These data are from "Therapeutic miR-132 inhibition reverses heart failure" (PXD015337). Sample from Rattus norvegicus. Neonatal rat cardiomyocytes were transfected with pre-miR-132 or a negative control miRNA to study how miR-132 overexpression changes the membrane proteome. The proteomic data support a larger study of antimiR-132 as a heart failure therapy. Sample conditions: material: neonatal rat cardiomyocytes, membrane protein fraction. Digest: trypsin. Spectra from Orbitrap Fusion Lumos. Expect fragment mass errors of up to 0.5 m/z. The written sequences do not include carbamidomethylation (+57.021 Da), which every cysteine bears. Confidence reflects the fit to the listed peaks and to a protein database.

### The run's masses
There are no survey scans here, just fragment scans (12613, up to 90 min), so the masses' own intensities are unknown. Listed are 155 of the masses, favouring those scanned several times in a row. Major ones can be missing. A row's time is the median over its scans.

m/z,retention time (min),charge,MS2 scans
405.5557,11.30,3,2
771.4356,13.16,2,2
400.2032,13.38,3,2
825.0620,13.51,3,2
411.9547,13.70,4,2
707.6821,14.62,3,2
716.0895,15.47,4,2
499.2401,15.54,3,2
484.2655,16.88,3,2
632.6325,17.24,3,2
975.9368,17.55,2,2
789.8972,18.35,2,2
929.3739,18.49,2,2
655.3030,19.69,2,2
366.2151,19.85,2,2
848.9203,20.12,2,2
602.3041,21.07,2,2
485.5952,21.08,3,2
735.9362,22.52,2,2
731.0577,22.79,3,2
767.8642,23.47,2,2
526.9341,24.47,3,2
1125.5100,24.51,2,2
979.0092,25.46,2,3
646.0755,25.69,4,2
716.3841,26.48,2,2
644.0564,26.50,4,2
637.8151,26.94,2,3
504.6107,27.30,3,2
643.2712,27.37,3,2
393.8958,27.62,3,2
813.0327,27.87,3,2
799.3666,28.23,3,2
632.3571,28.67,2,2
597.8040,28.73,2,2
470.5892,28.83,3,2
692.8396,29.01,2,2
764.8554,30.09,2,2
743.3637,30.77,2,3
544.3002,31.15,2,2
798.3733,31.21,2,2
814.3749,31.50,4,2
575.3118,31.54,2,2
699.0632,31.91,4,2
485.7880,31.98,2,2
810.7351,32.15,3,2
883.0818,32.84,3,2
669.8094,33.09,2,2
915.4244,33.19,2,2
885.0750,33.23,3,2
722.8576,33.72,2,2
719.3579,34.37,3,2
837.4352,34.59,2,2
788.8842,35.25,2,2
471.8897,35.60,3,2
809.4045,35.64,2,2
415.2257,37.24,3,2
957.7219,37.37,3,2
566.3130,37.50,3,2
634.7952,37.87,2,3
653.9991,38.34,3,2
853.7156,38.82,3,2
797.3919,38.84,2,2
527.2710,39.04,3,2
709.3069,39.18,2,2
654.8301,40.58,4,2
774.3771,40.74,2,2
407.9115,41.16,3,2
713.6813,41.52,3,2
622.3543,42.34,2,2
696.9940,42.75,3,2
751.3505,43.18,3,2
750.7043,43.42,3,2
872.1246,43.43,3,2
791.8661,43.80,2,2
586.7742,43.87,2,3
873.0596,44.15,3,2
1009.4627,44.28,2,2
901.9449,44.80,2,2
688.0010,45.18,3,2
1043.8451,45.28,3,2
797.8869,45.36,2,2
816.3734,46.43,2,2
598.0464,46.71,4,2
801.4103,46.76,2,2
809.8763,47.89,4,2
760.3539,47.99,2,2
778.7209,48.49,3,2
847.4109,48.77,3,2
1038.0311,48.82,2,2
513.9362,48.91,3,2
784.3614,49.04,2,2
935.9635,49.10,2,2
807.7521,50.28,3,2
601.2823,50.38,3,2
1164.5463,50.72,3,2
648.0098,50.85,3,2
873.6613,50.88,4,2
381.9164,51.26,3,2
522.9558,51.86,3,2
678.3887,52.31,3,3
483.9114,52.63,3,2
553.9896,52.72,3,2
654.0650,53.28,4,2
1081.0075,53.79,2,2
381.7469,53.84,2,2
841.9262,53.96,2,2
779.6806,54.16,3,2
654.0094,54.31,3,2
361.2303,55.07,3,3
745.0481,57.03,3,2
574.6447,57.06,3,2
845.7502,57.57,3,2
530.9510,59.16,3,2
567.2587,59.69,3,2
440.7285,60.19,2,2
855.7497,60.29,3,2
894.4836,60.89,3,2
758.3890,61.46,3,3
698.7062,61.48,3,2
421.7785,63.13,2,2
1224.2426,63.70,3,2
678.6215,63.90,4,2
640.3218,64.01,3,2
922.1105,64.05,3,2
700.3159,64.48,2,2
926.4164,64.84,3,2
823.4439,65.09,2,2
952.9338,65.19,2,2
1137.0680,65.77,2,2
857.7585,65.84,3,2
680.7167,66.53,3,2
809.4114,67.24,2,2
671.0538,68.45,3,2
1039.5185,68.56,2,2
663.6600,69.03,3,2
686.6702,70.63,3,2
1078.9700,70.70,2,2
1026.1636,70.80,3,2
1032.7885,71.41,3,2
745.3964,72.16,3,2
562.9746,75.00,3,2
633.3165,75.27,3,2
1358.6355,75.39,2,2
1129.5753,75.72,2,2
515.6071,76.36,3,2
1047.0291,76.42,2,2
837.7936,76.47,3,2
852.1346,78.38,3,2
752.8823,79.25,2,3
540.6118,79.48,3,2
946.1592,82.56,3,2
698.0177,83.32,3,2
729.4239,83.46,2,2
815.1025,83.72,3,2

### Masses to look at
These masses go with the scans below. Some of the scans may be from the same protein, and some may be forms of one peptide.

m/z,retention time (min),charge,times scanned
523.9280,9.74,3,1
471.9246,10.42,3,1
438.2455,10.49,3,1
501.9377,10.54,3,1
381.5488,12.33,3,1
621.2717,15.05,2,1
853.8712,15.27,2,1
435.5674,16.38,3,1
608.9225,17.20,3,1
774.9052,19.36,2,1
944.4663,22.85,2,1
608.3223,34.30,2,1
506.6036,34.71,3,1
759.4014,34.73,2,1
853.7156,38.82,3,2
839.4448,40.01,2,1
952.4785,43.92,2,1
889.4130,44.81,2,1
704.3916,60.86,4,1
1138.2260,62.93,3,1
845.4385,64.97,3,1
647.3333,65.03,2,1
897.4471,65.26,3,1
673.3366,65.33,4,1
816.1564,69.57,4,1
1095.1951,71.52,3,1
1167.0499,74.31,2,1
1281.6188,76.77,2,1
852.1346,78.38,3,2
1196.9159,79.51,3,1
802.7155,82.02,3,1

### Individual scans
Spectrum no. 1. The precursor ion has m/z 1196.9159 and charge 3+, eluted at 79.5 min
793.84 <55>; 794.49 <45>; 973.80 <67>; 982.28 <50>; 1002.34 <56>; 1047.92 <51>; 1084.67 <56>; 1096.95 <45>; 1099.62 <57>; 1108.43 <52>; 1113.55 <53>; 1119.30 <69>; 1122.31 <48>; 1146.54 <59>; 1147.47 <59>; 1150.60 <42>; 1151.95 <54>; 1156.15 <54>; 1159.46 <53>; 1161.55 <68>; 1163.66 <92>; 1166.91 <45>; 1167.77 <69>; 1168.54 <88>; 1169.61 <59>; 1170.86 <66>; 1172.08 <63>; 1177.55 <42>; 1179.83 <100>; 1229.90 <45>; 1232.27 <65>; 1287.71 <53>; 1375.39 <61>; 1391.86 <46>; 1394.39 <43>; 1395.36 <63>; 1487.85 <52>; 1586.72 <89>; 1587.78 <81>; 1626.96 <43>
Call: AYPFVLSANLHGGSLVVNYPYDDNEQGVATYSK
How sure: tentative, 60%
Fragment ions: 982.28 y(17)++ or y(9), 1002.34 b(19)++, 1586.72 y(14), 1587.78 y(14) M+1, 1626.96 b(16)

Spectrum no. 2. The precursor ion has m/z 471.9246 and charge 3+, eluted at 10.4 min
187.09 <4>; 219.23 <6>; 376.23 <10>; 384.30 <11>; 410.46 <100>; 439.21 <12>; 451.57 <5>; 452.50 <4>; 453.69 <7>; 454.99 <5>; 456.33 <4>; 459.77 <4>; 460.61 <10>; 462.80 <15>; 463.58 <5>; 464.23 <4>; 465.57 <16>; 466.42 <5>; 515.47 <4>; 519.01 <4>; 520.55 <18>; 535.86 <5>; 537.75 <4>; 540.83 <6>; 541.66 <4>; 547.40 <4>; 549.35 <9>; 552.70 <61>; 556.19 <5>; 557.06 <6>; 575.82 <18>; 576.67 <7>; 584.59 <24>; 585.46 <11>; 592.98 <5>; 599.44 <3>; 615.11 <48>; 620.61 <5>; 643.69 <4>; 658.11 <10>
Call: VFQHVVQASKDR
How sure: firm, 99%
Fragment ions: 219.23 a(2), 439.21 y(11)+++, 520.55 y(9)++, 584.59 y(10)++, 658.11 y(11)++

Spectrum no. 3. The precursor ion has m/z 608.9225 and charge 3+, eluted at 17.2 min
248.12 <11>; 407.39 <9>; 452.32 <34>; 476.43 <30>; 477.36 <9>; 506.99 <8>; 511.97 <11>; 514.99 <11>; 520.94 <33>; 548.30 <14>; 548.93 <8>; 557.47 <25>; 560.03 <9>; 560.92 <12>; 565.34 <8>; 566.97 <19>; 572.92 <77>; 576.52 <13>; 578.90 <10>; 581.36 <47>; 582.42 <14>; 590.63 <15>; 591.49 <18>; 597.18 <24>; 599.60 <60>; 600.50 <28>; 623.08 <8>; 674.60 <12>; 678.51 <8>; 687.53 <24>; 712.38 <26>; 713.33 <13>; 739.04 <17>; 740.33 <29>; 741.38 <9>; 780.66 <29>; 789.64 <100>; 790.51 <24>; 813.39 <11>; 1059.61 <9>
Call: SCTEGKGEYTMEYNR
How sure: firm, 99%
Fragment ions: 248.12 b(2), 407.39 y(6)++, 452.32 y(3), 506.99 b(9)++, 548.30 b(10)-H2O++, 557.47 b(10)++, 572.92 y(9)-H2O++, 581.36 y(4), 582.42 y(4) M+1, 623.08 b(11)++, 674.60 y(11)++, 678.51 b(12)-H2O++, 687.53 b(12)++, 712.38 y(5), 713.33 y(5) M+1, 739.04 y(12)++, 789.64 y(13)++, 813.39 y(6)

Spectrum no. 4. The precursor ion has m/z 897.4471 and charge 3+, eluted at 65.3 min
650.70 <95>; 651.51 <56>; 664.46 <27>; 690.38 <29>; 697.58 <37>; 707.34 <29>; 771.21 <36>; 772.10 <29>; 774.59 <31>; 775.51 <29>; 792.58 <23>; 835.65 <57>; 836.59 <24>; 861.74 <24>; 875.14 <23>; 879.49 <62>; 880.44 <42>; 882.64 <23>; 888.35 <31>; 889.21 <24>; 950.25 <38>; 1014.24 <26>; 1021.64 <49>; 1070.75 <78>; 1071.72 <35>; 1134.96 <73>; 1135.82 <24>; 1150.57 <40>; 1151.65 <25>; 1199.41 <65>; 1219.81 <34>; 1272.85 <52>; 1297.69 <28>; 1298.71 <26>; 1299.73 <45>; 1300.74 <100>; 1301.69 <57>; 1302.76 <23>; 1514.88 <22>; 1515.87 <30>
Call: KRLEGGSSNVFSMFEQTQIQEFK
How sure: good, 90%
Fragment ions: 664.46 y(5), 697.58 b(13)++, 771.21 b(14)++, 792.58 y(6), 835.65 b(15)++, 950.25 b(17)++, 1014.24 b(18)++, 1021.64 y(8), 1070.75 b(19)++, 1134.96 b(20)++, 1150.57 y(9), 1151.65 y(9) M+1, 1199.41 b(21)++, 1272.85 b(22)++, 1297.69 y(10), 1298.71 y(10) M+1, 1515.87 y(12)

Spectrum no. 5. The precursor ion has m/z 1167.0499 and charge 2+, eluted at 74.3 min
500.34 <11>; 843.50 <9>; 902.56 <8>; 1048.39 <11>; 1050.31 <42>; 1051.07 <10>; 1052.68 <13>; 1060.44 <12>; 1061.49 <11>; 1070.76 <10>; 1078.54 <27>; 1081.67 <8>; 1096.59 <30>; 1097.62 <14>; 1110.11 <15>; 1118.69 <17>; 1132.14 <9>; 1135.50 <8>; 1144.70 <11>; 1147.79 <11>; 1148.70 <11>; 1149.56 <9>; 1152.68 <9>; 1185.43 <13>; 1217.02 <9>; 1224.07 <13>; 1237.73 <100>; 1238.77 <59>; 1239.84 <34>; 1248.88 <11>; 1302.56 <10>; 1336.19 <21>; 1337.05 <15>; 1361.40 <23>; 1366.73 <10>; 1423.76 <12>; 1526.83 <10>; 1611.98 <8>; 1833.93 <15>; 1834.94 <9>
Call: SFPDQFSTGEPPSLDEVPEVR
How sure: good, 90%
Fragment ions: 500.34 y(4), 843.50 y(7), 1050.31 y(19)++, 1078.54 b(10)-H2O, 1096.59 b(10), 1097.62 b(10) M+1, 1237.73 y(11), 1238.77 y(11) M+1, 1366.73 y(12), 1423.76 y(13), 1611.98 y(15), 1833.93 b(17), 1834.94 b(17) M+1

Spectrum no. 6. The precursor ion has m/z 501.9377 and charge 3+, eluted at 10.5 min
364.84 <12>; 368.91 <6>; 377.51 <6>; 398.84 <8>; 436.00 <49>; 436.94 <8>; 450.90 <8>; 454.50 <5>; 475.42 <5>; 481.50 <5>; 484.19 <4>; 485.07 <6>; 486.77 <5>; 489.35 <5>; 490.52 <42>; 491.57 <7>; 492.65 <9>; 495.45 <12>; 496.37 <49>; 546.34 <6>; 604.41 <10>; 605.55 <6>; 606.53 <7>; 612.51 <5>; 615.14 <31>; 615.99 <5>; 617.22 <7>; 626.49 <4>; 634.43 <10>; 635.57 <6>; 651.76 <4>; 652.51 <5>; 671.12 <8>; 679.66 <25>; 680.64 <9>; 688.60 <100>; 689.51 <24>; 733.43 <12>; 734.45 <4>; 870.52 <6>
Call: KFTEKHEWVTAK
How sure: firm, 99%
Fragment ions: 436.00 y(7)++, 450.90 b(7)++, 489.35 b(4)-NH3, 496.37 parent-H2O+++, 604.41 y(5), 615.14 y(10)++, 634.43 b(5), 679.66 b(11)++ or y(11)-H2O++, 688.60 y(11)++, 733.43 y(6), 734.45 y(6) M+1, 870.52 y(7)

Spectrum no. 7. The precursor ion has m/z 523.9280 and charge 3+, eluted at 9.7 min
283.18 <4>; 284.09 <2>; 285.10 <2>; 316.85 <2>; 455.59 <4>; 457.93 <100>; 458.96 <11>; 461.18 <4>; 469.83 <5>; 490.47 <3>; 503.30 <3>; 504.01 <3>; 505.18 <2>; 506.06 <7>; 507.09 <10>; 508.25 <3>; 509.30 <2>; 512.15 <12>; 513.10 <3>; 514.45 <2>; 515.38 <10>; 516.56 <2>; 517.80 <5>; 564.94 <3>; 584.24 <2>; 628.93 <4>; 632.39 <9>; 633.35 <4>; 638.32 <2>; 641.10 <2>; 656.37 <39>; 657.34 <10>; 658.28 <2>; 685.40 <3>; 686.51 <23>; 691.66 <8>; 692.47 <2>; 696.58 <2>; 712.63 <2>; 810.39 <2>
Call: TSTNHDPGKPLSGMK
How sure: firm, 99%
Fragment ions: 457.93 y(9)++, 469.83 b(9)++, 507.09 y(10)-NH3++, 515.38 y(10)++, 632.39 y(6), 633.35 y(6) M+1, 656.37 b(6), 657.34 b(6) M+1, 712.63 b(14)++, 810.39 b(8)

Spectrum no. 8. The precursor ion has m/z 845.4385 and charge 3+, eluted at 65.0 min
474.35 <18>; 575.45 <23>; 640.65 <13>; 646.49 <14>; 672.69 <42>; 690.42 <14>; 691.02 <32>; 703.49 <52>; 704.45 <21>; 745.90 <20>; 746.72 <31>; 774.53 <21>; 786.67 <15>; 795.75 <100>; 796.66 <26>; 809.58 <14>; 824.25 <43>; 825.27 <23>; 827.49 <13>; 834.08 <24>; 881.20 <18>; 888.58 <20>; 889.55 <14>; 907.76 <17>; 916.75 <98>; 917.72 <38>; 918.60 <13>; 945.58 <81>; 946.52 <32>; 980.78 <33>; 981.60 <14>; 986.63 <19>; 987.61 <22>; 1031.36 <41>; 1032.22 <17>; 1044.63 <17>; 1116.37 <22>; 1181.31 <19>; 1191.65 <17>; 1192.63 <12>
Call: SSRPLTFEPSAGIFVGNAGATGLER
How sure: firm, 99%
Fragment ions: 474.35 y(4), 575.45 y(5), 646.49 y(6), 672.69 b(13)++, 703.49 y(7), 704.45 y(7) M+1, 745.90 b(14)++, 774.53 y(8), 786.67 b(15)-H2O++, 795.75 b(15)++, 824.25 b(16)++, 881.20 b(17)++, 888.58 y(9), 889.55 y(9) M+1, 907.76 b(18)-H2O++, 916.75 b(18)++, 945.58 y(10), 946.52 y(10) M+1, 980.78 b(20)++, 987.61 a(9), 1031.36 b(21)++, 1044.63 y(11), 1116.37 b(23)++, 1191.65 y(12), 1192.63 y(12) M+1

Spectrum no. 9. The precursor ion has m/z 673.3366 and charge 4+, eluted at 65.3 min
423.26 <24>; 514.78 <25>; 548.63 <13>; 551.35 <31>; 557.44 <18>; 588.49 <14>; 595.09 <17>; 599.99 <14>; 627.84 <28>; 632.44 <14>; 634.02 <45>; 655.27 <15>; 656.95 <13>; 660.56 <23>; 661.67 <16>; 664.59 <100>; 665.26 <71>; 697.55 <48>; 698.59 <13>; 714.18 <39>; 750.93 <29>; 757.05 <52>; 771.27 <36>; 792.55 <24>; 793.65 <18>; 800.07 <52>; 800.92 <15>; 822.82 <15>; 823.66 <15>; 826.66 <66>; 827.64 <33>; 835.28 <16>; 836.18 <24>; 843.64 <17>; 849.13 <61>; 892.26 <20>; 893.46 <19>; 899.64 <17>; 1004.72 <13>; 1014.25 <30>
The same neutral mass as scan 4, at another charge and at about the same time. The peaks in common include scan 4's b(13)++, b(14)++, b(18)++, y(5) and y(6).
Call: KRLEGGSSNVFSMFEQTQIQEFK
How sure: firm, 99%
Fragment ions: 423.26 y(3), 551.35 y(4), 588.49 b(11)++, 634.02 b(17)+++, 664.59 y(5), 697.55 b(13)++, 714.18 b(19)+++, 757.05 b(20)+++, 771.27 b(14)++, 792.55 y(6), 800.07 b(21)+++, 826.66 b(15)-H2O++, 899.64 b(16)++, 1014.25 b(18)++

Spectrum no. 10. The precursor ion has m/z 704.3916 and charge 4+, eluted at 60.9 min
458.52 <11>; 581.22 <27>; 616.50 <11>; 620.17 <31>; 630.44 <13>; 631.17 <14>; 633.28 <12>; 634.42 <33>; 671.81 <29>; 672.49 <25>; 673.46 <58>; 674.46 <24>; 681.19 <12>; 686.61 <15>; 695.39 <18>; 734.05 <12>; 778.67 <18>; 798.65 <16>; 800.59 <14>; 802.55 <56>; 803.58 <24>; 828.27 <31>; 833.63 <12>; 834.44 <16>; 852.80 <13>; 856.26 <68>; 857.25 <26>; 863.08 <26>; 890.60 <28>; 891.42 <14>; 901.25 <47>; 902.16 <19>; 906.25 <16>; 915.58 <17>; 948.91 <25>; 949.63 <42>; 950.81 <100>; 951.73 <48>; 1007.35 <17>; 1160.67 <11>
Call: VFIYHGSSLGVVTKPSQVLEGEAVGIK
How sure: firm, 99%
Fragment ions: 458.52 y(9)++, 616.50 y(6), 630.44 b(12)++, 634.42 b(18)+++, 673.46 y(7), 674.46 y(7) M+1, 681.19 b(13)++, 734.05 b(21)+++, 778.67 y(15)++, 800.59 b(23)+++, 802.55 y(8), 803.58 y(8) M+1, 828.27 y(16)++, 833.63 b(24)+++, 852.80 b(25)+++, 901.25 b(17)++, 906.25 y(18)++ or y(26)+++, 915.58 y(9), 950.81 b(18)++, 1007.35 b(19)++, 1160.67 b(11)

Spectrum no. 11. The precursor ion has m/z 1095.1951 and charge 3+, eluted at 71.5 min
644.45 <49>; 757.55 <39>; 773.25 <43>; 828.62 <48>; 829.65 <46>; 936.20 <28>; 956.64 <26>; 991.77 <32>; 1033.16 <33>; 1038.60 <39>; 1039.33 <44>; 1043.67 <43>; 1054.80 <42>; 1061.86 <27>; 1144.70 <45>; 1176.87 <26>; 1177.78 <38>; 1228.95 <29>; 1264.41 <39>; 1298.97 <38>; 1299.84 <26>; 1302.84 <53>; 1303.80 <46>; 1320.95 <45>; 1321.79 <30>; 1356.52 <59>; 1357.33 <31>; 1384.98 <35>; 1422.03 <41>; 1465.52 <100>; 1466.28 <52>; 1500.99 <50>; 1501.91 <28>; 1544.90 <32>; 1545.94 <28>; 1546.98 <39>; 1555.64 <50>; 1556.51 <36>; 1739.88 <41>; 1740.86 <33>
Call: AVLASMDNENMHTPDIGGQGTTSQAIQDIIR
How sure: firm, 99%
Fragment ions: 644.45 y(5), 757.55 y(6), 773.25 y(15)++, 828.62 y(7), 956.64 y(8), 991.77 b(19)++, 1038.60 y(29)+++, 1043.67 y(9), 1054.80 y(20)++, 1061.86 b(21)-H2O++ or b(21)-NH3++, 1144.70 y(10), 1228.95 b(24)++, 1264.41 b(25)++, 1298.97 y(24)++, 1302.84 y(12), 1303.80 y(12) M+1, 1320.95 b(26)++, 1356.52 y(25)++, 1384.98 b(27)++, 1422.03 y(26)++, 1465.52 y(27)++, 1500.99 y(28)++, 1544.90 y(15), 1545.94 y(15) M+1, 1555.64 b(30)++, 1739.88 b(16), 1740.86 b(16) M+1

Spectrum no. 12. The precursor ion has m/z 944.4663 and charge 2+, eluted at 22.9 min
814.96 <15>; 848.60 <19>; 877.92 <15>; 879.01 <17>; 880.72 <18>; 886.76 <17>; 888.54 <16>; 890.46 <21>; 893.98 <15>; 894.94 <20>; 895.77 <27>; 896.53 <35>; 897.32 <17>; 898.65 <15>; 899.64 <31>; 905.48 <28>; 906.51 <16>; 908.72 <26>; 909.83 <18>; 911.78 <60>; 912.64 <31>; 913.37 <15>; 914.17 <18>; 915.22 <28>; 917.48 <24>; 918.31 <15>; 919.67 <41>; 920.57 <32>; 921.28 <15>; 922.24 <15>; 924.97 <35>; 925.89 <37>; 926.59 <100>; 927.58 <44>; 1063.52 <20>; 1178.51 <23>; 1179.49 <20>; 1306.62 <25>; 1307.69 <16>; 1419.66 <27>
Call: LKQVIQDCEDENIQR
How sure: good, 90%
Fragment ions: 1063.52 y(8), 1178.51 y(9), 1179.49 y(9) M+1, 1306.62 y(10), 1307.69 y(10) M+1, 1419.66 y(11)

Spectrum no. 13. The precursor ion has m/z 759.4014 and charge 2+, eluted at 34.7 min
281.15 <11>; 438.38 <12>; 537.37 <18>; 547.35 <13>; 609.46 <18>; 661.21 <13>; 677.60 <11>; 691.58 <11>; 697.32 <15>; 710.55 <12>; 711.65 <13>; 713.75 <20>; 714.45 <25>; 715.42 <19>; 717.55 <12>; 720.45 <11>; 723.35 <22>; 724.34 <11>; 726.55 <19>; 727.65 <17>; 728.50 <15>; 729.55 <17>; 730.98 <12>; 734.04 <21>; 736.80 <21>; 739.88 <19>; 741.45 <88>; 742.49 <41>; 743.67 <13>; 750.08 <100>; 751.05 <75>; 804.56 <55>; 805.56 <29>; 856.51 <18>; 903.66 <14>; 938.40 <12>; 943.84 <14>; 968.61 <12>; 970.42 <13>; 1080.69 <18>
Call: KDENQVPAVVGFSK
How sure: good, 90%
Fragment ions: 438.38 y(4), 537.37 y(5), 697.32 b(6)-NH3, 714.45 b(6), 750.08 parent-H2O++, 804.56 y(8), 805.56 y(8) M+1, 903.66 y(9), 1080.69 b(10)

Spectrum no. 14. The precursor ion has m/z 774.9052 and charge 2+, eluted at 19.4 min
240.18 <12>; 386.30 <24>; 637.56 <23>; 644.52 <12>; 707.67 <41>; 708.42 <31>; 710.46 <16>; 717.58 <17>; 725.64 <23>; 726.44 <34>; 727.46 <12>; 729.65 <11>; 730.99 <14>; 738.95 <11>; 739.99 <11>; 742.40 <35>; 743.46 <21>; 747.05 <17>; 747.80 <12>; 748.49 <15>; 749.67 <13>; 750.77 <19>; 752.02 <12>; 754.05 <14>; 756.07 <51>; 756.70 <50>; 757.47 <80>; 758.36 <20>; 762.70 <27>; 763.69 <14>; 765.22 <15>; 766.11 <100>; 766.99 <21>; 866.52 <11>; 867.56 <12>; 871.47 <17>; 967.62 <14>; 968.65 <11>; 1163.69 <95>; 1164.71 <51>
Call: EKQPVTGTEGALYR
How sure: good, 90%
Fragment ions: 240.18 b(2)-H2O, 386.30 b(3), 637.56 y(12)-H2O++, 710.46 y(13)++, 766.11 parent-H2O++, 866.52 y(8), 967.62 y(9), 1163.69 y(11), 1164.71 y(11) M+1

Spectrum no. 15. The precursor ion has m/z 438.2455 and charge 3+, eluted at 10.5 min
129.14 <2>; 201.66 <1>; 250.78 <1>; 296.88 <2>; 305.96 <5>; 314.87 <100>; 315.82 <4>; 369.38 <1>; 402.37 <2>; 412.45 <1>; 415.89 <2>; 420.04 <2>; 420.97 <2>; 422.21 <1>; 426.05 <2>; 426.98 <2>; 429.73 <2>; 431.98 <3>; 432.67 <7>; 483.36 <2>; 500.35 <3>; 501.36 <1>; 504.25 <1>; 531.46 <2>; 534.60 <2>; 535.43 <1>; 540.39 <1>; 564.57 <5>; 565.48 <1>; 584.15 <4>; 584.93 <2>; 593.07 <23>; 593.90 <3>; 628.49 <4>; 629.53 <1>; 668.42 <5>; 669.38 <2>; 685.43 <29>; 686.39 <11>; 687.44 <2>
Call: KGPSISDPERVK
How sure: firm, 99%
Fragment ions: 314.87 y(5)++, 531.46 y(4), 534.60 b(10)++, 564.57 y(10)++, 593.07 y(11)++, 628.49 y(5), 629.53 y(5) M+1, 668.42 b(7)-NH3, 669.38 b(7)-NH3 M+1, 685.43 b(7), 686.39 b(7) M+1

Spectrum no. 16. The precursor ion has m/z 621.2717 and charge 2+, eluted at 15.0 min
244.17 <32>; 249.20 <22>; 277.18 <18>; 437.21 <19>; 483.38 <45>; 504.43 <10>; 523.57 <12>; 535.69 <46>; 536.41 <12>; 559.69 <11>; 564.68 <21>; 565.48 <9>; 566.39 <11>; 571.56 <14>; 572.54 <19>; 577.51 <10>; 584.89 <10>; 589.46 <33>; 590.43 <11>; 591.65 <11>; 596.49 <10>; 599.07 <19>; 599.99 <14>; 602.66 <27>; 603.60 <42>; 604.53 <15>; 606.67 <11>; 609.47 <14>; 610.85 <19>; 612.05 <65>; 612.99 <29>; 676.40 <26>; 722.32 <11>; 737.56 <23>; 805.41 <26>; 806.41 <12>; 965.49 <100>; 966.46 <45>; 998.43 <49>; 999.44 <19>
Call: LYCESETDPK
How sure: firm, 99%
Fragment ions: 244.17 y(2), 249.20 a(2), 277.18 b(2), 437.21 b(3), 483.38 y(8)++, 564.68 y(9)++, 566.39 b(4), 589.46 y(5), 590.43 y(5) M+1, 612.05 parent-H2O++, 676.40 y(6), 805.41 y(7), 806.41 y(7) M+1, 965.49 y(8), 966.46 y(8) M+1, 998.43 b(8), 999.44 b(8) M+1

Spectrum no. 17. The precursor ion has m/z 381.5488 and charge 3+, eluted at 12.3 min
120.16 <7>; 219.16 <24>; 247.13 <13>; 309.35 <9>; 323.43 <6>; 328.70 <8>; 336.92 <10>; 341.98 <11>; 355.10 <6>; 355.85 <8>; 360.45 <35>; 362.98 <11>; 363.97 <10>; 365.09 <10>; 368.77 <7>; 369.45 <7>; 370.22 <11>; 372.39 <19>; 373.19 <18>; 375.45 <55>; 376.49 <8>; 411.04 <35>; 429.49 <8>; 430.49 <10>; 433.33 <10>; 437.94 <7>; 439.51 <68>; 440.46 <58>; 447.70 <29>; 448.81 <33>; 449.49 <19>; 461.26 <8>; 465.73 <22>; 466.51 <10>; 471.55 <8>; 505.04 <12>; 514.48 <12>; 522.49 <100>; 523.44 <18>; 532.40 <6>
Call: VFQHVVQASK
How sure: good, 85%
Fragment ions: 120.16 immonium F, 219.16 a(2), 247.13 b(2), 355.85 b(6)++, 411.04 b(7)-H2O++, 433.33 y(4), 448.81 y(8)++, 522.49 y(9)++, 532.40 y(5)

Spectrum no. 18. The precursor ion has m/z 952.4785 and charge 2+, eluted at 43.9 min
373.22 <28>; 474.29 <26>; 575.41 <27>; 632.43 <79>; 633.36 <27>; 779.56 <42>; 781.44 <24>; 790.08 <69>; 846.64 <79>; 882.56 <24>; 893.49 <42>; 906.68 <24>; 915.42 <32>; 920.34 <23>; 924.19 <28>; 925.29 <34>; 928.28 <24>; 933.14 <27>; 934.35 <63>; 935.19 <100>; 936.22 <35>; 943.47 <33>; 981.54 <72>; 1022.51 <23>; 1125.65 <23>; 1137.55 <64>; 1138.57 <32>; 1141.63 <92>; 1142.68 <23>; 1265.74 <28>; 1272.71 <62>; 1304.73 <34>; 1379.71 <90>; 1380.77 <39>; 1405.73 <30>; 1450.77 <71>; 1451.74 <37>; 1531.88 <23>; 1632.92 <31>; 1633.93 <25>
Call: VLIQANQDENFGTTTPR
How sure: firm, 99%
Fragment ions: 373.22 y(3), 474.29 y(4), 575.41 y(5), 632.43 y(6), 633.36 y(6) M+1, 779.56 y(7), 790.08 y(14)++, 846.64 y(15)++, 882.56 b(8), 893.49 y(8), 943.47 parent-H2O++, 1022.51 y(9), 1125.65 b(10), 1137.55 y(10), 1138.57 y(10) M+1, 1265.74 y(11), 1272.71 b(11), 1379.71 y(12), 1380.77 y(12) M+1, 1450.77 y(13), 1451.74 y(13) M+1, 1531.88 b(14), 1632.92 b(15), 1633.93 b(15) M+1

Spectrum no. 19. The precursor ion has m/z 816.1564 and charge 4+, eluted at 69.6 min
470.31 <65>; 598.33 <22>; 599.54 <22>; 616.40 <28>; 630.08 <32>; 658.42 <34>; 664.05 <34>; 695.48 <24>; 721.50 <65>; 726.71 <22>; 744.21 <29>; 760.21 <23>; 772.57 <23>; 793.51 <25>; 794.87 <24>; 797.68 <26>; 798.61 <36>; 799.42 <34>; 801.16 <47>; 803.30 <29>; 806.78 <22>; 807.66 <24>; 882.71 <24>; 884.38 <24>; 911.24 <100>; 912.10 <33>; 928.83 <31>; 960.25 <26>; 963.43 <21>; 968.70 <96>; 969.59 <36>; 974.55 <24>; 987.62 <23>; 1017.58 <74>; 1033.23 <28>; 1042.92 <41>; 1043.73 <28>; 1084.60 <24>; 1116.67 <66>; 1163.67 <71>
Call: FGSSVAHLGDLNQDGYNDIAIGVPFAGKDQR
How sure: good, 90%
Fragment ions: 630.08 y(12)++, 664.05 b(13)++, 721.50 b(14)++, 726.71 y(20)+++, 744.21 y(14)++, 801.16 y(15)++, 882.71 y(16)++, 911.24 y(17)++, 928.83 y(26)+++, 968.70 y(18)++, 1017.58 y(9), 1084.60 b(11), 1163.67 b(23)-H2O++

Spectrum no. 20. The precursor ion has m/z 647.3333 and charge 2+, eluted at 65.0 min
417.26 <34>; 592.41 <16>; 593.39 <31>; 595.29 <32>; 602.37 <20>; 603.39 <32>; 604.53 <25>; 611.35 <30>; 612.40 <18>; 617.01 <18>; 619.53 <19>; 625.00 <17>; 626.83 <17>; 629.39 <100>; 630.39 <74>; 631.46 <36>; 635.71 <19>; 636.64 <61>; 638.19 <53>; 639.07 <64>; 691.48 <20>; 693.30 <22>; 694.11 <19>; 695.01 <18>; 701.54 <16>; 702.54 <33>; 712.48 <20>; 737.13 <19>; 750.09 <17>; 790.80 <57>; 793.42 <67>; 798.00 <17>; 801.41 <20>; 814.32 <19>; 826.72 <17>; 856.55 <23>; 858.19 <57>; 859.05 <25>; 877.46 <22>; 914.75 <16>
Call: DTLYVVWGQGR
How sure: good, 90%
Fragment ions: 417.26 y(4), 592.41 b(5), 603.39 y(5), 638.19 parent-H2O++, 691.48 b(6), 702.54 y(6), 801.41 y(7), 877.46 b(7)

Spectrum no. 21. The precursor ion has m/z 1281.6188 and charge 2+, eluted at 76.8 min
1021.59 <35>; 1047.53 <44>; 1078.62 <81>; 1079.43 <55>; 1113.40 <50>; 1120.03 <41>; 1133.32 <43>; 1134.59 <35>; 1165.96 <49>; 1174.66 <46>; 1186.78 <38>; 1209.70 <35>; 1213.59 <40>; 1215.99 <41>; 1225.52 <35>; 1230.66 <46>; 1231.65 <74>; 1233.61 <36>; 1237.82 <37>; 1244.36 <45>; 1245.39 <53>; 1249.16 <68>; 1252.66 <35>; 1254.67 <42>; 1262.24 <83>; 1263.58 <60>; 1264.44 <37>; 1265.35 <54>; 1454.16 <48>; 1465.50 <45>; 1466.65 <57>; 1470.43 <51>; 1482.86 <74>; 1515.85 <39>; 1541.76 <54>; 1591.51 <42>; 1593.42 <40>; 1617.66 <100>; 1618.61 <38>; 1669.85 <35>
Call: RLEGGSSNVFSMFEQTQIQEFK
How sure: tentative, 60%
Fragment ions: 1021.59 y(8), 1047.53 b(10), 1134.59 b(11), 1515.85 y(12), 1541.76 b(14), 1669.85 b(15)

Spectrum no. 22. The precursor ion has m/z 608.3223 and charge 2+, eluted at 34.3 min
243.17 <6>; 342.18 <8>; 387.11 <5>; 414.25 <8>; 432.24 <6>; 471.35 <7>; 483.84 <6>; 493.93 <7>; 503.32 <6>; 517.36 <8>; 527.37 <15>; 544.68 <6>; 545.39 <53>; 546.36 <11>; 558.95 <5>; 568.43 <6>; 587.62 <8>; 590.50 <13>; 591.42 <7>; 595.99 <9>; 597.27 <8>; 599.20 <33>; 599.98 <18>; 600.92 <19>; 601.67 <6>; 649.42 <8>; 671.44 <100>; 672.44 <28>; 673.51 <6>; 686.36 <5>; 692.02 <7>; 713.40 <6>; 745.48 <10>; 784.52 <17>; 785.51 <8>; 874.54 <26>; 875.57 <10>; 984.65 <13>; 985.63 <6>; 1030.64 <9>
Call: ACSLLPAPASTK
How sure: good, 90%
Fragment ions: 414.25 b(4)-H2O, 432.24 b(4), 503.32 y(5), 517.36 a(5), 527.37 b(5)-H2O, 545.39 b(5), 546.36 b(5) M+1, 599.20 parent-H2O++, 671.44 y(7), 672.44 y(7) M+1, 713.40 b(7), 784.52 y(8), 785.51 y(8) M+1, 984.65 y(10), 985.63 y(10) M+1

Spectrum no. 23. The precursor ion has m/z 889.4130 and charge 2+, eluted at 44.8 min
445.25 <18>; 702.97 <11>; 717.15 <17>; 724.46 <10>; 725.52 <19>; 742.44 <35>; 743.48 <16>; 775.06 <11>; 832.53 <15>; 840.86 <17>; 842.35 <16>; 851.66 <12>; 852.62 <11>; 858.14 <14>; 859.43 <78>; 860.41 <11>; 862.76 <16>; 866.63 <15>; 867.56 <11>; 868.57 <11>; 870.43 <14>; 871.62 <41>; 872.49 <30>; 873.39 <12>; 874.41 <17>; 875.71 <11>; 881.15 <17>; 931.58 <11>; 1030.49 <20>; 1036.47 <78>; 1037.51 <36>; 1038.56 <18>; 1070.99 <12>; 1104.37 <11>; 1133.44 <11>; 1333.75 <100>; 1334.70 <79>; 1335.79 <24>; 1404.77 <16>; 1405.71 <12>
Call: MNQAPTVGFEEDVGQR
How sure: good, 90%
Fragment ions: 445.25 b(4), 702.97 y(13)++, 724.46 b(7)-H2O, 725.52 b(7)-NH3, 742.44 b(7), 743.48 b(7) M+1, 832.53 y(7), 1036.47 y(9), 1037.51 y(9) M+1, 1333.75 y(12), 1334.70 y(12) M+1, 1404.77 y(13), 1405.71 y(13) M+1

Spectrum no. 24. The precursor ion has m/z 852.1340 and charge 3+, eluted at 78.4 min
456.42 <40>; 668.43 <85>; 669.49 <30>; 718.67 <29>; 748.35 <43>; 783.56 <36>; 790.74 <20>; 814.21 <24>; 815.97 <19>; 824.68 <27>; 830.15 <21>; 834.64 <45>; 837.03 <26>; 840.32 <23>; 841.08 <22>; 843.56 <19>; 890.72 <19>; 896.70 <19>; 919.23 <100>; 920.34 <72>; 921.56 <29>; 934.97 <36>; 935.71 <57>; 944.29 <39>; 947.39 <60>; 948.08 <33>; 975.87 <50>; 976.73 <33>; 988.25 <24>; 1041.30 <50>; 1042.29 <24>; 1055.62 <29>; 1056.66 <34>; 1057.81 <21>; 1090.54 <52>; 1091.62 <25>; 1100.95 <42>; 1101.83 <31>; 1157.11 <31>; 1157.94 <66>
Call: QLLSYIGSTRPLVTELDPDAPIR
How sure: firm, 99%
Fragment ions: 456.42 y(4), 668.43 y(6), 669.49 y(6) M+1, 718.67 y(13)++ or b(6), 783.56 y(7), 830.15 b(15)++, 890.72 y(16)++, 896.70 y(8), 919.23 y(17)++, 944.29 b(17)++, 975.87 y(18)++, 1100.95 y(20)++, 1157.11 y(21)++

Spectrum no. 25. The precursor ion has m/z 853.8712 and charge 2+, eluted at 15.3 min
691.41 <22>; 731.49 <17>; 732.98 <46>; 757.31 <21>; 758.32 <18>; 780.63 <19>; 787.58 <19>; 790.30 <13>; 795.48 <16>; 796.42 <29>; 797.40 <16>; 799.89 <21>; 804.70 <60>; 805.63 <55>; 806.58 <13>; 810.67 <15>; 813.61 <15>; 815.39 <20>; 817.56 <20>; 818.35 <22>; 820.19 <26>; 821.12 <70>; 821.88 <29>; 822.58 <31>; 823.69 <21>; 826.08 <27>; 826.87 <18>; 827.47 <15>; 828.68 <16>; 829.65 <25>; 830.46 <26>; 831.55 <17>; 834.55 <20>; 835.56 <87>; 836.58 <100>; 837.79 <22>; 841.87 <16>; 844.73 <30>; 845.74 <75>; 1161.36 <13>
Call: LETSDGDEEGNAEVNK
How sure: good, 90%
Fragment ions: 731.49 y(7), 732.98 y(14)++, 844.73 parent-H2O++, 845.74 parent-NH3++, 1161.36 y(11)

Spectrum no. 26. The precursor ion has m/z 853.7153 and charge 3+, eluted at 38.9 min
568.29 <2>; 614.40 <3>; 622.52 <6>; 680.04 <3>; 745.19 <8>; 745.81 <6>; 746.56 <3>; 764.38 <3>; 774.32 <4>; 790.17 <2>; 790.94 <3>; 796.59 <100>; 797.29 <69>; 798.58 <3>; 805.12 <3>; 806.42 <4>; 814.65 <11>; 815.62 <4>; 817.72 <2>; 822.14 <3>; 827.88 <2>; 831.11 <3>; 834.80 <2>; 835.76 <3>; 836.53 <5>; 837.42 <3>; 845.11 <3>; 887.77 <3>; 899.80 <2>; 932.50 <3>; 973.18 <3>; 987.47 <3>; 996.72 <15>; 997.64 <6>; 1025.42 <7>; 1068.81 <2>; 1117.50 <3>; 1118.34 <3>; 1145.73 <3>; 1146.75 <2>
Call: GDPGPSGPPGLPGDDGERGDDGEVGPR
How sure: good, 90%
Fragment ions: 568.29 b(7), 614.40 y(6), 680.04 y(13)++, 745.19 y(23)+++, 796.59 y(25)+++, 814.65 y(16)++, 932.50 b(11), 996.72 y(20)++, 1145.73 y(24)++

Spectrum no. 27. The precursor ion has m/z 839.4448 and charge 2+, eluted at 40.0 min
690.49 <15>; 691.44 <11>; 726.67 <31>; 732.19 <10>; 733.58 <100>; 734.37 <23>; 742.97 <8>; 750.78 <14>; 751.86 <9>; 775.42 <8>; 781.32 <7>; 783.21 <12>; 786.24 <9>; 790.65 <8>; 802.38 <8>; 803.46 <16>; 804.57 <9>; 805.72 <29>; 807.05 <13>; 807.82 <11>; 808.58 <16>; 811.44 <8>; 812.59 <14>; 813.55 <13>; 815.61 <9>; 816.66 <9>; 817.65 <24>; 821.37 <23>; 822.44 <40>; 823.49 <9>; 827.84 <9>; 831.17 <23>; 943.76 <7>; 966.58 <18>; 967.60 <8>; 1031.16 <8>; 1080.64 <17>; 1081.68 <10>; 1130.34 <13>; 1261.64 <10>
Call: ILAGDKNYITGDELR
How sure: firm, 99%
Fragment ions: 690.49 y(6), 726.67 y(13)++, 783.21 y(14)++, 803.46 y(7), 804.57 y(7) M+1, 966.58 y(8), 967.60 y(8) M+1, 1080.64 y(9), 1081.68 y(9) M+1, 1261.64 b(12)

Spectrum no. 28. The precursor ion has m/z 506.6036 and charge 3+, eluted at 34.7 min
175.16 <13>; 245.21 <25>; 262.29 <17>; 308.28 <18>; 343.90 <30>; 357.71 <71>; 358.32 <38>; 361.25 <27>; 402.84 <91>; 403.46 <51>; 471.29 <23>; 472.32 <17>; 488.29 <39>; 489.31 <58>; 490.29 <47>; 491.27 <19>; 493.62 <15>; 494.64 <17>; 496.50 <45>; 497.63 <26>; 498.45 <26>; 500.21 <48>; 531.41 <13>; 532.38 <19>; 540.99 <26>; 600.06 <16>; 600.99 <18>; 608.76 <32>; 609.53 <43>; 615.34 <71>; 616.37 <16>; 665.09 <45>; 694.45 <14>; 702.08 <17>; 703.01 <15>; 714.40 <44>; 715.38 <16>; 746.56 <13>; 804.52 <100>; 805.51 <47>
Call: KDENQVPAVVGFSK
How sure: good, 90%
Fragment ions: 308.28 b(5)++, 357.71 b(6)++, 402.84 y(8)++, 540.99 b(10)++, 615.34 b(5), 616.37 b(5) M+1, 714.40 b(6), 715.38 b(6) M+1, 804.52 y(8), 805.51 y(8) M+1

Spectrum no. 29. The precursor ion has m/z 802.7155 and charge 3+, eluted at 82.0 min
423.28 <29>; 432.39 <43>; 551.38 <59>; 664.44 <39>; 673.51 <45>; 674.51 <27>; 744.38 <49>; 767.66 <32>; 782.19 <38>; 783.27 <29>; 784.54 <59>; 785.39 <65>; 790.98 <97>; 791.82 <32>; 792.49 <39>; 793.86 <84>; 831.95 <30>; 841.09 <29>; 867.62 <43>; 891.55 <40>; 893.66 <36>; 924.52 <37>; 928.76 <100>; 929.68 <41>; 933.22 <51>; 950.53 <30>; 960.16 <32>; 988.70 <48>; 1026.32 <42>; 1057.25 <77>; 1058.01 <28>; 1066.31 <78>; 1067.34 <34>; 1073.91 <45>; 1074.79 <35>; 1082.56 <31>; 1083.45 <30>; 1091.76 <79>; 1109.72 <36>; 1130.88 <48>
Relative to scan 9, the neutral mass is about 284.19 Da lighter. Recurring here: that scan's y(3), y(4), y(5) and y(6).
Call: LEGGSSNVFSMFEQTQIQEFK
How sure: good, 90%
Fragment ions: 423.28 y(3), 551.38 y(4), 664.44 y(5), 744.38 b(8), 792.49 y(6), 831.95 y(13)++, 891.55 b(9), 893.66 y(7), 928.76 b(17)++, 950.53 a(10), 1057.25 b(19)++, 1082.56 y(19)++, 1130.88 b(20)++

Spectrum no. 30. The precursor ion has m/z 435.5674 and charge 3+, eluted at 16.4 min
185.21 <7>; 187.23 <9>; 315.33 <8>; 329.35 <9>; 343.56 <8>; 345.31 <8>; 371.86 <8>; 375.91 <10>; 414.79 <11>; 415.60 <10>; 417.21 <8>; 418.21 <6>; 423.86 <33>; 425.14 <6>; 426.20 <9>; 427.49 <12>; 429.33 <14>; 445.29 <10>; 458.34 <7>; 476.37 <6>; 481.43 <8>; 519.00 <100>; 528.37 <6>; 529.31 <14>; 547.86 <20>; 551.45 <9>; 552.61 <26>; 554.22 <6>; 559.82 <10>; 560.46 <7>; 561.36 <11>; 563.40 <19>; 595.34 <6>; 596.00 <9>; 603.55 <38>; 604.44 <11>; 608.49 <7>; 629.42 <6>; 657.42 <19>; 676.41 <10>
Call: VSKDAQLSMPTK
How sure: firm, 99%
Fragment ions: 187.23 b(2), 345.31 y(3), 371.86 b(7)++, 458.34 y(4)-H2O, 476.37 y(4), 529.31 b(10)++, 559.82 y(10)++, 563.40 y(5), 603.55 y(11)++, 629.42 b(6), 676.41 y(6)

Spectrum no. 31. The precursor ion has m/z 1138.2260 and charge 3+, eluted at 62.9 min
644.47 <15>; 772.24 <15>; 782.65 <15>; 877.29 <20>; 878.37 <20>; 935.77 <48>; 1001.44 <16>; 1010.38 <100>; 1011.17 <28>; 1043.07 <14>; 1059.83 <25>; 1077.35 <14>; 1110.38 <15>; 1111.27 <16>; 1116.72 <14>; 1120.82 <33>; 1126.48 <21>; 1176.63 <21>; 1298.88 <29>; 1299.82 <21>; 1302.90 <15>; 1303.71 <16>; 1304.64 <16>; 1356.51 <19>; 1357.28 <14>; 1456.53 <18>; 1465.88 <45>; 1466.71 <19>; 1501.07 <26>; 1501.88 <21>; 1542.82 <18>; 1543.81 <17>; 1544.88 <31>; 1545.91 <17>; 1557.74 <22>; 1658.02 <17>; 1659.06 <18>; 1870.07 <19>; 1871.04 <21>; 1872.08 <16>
Call: KAVLASMDN(+0.98)ENMHTPDIGGQGTTSQAIQDIIR
How sure: speculative, 25%
Not ruled out: KAVLASMDNEN(+0.98)MHTPDIGGQGTTSQAIQDIIR (speculative, 25%); KAVLASMDNENMHTPDIGGQGTTSQAIQDIIR via the M+1 peak (speculative, 15%)
Fragment ions (top candidate): 644.47 y(5), 878.37 b(16)++ or y(17)-H2O++, 935.77 y(18)++, 1001.44 y(28)+++, 1111.27 y(21)-H2O++, 1176.63 b(23)-H2O++, 1302.90 y(12), 1356.51 y(25)++, 1465.88 y(27)++, 1501.07 y(28)++, 1544.88 y(15), 1545.91 y(15) M+1, 1557.74 y(29)++, 1658.02 y(16), 1659.06 y(16) M+1, 1870.07 y(18), 1871.04 y(18) M+1

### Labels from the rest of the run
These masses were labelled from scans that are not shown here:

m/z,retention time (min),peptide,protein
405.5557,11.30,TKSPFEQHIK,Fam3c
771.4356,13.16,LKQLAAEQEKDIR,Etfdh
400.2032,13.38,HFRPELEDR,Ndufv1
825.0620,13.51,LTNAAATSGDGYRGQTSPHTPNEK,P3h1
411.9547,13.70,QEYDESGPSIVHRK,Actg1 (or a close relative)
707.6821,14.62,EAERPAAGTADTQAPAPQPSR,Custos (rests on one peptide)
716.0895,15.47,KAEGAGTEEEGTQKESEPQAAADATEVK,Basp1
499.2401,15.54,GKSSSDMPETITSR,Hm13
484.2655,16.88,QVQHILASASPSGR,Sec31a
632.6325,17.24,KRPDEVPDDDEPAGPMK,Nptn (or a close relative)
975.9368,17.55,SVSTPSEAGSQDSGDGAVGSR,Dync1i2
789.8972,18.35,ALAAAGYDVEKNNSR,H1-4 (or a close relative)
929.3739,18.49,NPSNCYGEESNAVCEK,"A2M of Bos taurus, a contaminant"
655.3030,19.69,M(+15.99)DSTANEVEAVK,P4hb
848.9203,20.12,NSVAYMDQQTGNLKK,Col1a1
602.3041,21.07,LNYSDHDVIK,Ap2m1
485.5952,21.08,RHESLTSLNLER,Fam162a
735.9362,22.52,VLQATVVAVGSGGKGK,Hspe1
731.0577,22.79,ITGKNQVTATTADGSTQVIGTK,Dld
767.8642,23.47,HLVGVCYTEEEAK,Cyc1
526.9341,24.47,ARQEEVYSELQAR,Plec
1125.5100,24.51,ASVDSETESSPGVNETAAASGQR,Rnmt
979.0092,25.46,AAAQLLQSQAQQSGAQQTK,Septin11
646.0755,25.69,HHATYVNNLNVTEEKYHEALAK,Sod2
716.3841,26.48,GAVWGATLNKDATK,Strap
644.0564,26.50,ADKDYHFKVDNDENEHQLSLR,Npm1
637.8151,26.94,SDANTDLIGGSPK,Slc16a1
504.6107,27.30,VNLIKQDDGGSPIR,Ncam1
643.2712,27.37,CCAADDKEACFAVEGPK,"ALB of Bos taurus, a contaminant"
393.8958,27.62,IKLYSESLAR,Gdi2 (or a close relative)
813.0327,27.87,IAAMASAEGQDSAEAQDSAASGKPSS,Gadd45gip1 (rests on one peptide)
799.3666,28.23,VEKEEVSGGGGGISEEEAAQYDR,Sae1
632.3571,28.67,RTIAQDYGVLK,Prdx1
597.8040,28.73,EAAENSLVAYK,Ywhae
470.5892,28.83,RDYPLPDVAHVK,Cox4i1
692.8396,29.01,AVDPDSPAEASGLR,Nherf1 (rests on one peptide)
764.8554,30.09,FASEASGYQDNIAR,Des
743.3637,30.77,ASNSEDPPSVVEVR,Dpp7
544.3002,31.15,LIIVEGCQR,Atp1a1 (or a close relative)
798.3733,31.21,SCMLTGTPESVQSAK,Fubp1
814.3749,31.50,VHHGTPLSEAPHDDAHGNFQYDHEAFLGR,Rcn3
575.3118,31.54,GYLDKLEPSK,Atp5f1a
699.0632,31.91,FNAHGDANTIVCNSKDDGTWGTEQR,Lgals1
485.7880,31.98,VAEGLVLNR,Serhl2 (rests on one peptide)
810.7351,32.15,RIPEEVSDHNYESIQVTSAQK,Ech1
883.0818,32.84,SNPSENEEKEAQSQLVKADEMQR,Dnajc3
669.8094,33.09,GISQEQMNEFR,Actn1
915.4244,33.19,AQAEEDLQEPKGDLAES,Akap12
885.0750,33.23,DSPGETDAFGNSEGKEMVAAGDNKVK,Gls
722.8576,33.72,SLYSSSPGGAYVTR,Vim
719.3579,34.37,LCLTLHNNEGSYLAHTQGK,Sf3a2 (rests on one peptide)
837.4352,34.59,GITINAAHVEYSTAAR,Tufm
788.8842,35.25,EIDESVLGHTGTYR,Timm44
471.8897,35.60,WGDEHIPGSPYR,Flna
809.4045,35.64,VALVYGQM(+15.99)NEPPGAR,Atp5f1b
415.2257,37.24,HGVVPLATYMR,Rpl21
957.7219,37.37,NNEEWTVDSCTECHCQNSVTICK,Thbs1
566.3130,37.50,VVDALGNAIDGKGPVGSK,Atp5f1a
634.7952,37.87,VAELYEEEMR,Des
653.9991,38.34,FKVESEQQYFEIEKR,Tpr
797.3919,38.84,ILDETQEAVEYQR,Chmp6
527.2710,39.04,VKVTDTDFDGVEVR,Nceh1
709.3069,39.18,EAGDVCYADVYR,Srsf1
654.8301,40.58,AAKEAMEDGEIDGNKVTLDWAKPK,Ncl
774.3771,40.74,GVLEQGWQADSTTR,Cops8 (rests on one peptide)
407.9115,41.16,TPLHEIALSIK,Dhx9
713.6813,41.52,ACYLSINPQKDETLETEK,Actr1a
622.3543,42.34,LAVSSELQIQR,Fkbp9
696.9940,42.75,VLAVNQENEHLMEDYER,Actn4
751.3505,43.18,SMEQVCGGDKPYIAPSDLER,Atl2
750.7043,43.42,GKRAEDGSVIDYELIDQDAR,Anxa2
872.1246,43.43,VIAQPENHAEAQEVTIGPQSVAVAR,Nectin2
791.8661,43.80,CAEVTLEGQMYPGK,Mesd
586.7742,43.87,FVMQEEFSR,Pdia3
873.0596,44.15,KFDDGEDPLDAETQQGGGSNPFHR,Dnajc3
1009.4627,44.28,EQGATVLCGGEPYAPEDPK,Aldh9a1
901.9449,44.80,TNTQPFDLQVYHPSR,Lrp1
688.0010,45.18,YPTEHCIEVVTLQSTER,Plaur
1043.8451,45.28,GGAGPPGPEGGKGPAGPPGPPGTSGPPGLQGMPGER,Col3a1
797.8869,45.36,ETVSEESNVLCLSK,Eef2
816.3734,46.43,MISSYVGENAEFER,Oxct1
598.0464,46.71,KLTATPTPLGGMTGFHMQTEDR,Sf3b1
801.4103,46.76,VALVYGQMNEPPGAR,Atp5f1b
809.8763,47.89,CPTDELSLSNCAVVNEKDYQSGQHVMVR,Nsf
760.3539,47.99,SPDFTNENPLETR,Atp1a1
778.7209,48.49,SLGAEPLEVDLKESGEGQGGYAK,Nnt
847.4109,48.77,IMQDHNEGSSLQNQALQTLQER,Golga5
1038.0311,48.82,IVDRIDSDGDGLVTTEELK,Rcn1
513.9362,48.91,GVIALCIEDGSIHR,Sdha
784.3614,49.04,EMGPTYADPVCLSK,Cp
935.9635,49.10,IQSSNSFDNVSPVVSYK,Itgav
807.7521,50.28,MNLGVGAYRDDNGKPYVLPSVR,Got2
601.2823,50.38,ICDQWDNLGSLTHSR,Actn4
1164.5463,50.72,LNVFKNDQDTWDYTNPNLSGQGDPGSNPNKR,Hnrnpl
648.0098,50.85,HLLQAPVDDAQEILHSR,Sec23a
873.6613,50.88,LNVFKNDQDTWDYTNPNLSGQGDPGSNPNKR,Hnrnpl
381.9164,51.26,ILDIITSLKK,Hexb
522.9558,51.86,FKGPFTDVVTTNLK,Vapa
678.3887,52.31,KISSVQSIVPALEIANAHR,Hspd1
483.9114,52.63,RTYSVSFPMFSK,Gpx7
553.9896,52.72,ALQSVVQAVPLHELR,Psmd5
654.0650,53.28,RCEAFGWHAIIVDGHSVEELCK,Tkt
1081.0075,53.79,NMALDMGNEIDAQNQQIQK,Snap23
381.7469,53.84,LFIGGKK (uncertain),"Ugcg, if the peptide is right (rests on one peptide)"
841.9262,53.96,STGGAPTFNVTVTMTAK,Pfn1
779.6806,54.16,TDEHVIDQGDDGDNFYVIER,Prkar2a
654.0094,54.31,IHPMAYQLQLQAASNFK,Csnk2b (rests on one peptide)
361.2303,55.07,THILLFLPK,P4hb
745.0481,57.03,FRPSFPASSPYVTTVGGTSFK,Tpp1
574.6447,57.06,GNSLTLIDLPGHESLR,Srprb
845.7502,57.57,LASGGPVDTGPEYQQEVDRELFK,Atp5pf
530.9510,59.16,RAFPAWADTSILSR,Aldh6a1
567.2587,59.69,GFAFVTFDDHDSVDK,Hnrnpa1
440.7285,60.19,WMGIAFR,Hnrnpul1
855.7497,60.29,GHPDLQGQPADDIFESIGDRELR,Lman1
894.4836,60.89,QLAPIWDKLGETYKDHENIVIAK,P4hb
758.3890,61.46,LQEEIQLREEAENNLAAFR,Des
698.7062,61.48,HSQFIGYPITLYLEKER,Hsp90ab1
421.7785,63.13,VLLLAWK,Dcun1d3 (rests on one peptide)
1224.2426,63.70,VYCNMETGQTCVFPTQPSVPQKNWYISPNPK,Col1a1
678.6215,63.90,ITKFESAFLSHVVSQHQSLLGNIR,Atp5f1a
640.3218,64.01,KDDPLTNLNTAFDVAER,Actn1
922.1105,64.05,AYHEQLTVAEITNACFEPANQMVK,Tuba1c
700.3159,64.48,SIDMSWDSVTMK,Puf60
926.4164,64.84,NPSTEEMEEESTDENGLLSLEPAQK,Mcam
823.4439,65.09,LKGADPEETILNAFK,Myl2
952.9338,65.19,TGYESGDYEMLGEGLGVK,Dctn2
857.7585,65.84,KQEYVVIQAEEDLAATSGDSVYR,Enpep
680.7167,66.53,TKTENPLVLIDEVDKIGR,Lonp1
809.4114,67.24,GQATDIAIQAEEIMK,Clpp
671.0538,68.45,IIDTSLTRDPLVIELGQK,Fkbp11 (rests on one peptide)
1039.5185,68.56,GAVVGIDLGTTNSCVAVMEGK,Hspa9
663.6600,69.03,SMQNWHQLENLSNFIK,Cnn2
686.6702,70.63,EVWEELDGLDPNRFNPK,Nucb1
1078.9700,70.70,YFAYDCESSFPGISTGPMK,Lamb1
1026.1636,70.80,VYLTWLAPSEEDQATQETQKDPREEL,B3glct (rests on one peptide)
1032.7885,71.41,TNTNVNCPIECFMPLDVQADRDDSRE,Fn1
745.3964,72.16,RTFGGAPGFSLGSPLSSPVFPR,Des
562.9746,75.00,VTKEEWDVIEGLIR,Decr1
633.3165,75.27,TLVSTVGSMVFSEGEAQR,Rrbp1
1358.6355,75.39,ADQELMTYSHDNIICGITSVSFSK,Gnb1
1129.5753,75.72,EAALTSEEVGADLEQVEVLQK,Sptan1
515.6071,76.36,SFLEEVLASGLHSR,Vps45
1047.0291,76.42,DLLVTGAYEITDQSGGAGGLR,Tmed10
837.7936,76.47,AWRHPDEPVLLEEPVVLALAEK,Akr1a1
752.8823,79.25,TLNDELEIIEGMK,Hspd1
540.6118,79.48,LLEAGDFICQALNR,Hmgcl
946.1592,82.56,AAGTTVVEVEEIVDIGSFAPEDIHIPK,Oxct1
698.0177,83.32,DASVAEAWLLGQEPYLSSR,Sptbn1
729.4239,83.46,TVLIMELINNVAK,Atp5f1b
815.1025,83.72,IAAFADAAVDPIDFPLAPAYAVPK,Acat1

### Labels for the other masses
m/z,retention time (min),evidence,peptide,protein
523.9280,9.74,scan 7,TSTNHDPGKPLSGMK,Coq3
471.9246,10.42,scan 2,VFQHVVQASKDR,Serpine1
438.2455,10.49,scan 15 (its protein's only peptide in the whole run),KGPSISDPERVK,Pvr (rests on one peptide)
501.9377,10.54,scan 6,KFTEKHEWVTAK,Gcsh
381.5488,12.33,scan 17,VFQHVVQASK,Serpine1
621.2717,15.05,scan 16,LYCESETDPK,Iars2
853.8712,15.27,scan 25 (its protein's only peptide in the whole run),LETSDGDEEGNAEVNK,Trpv2 (rests on one peptide)
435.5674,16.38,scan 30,VSKDAQLSMPTK,Col5a1
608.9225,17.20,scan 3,SCTEGKGEYTMEYNR,Gfm1
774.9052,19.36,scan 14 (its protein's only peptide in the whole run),EKQPVTGTEGALYR,Lmcd1 (rests on one peptide)
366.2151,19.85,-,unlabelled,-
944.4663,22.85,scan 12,LKQVIQDCEDENIQR,Itga1
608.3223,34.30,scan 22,ACSLLPAPASTK,Psap
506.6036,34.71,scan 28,KDENQVPAVVGFSK,Nid1
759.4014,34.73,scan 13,KDENQVPAVVGFSK,Nid1
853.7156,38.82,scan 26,GDPGPSGPPGLPGDDGERGDDGEVGPR,Col5a1
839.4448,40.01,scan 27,ILAGDKNYITGDELR,Actn1
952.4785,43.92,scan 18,VLIQANQDENFGTTTPR,Nup107
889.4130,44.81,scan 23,MNQAPTVGFEEDVGQR,St6galnac4
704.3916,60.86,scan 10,VFIYHGSSLGVVTKPSQVLEGEAVGIK,Itga7
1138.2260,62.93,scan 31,KAVLASMDN(+0.98)ENMHTPDIGGQGTTSQAIQDIIR (only a guess),"Idh3g, if the peptide is right"
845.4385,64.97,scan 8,SSRPLTFEPSAGIFVGNAGATGLER,Col15a1
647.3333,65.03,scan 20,DTLYVVWGQGR,St6galnac4
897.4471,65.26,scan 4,KRLEGGSSNVFSMFEQTQIQEFK,Myl2
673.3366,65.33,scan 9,KRLEGGSSNVFSMFEQTQIQEFK,Myl2
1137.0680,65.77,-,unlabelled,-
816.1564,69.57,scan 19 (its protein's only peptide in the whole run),FGSSVAHLGDLNQDGYNDIAIGVPFAGKDQR,Itga8 (rests on one peptide)
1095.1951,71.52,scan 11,AVLASMDNENMHTPDIGGQGTTSQAIQDIIR,Idh3g
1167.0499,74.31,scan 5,SFPDQFSTGEPPSLDEVPEVR,Cpd
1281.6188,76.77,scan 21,RLEGGSSNVFSMFEQTQIQEFK (uncertain),"Myl2, if the peptide is right"
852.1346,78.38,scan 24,QLLSYIGSTRPLVTELDPDAPIR,Nup107
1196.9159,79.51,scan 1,AYPFVLSANLHGGSLVVNYPYDDNEQGVATYSK (uncertain),"Cpd, if the peptide is right"
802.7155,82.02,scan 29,LEGGSSNVFSMFEQTQIQEFK,Myl2

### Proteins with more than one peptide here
- Scans 2 and 17: 2 peptides of Plasminogen activator inhibitor 1 (Serpine1, P20961). These scans cover residues 42-53 of its 402 residues.
- Scans 4, 9 and 29: 2 peptides of Myosin regulatory light chain 2, ventricular/cardiac muscle isoform (Myl2, P08733). These scans cover residues 8-30 of its 166 residues. Scan 21 may belong here too.
- Scans 18 and 24: 2 peptides of Nuclear pore complex protein Nup107 (Nup107, P52590). These scans cover residues 32-48 and 309-331 of its 926 residues.
- Scans 20 and 23: 2 peptides of ST6 N-acetylgalactosaminide alpha-2,6-sialyltransferase 4 (St6galnac4, A0A8J8XJY2). These scans cover residues 271-286 and 313-323 of its 470 residues.
- Scans 26 and 30: 2 peptides of Collagen alpha-1(V) chain (Col5a1, Q9JI03). These scans cover residues 77-88 and 648-674 of its 1840 residues.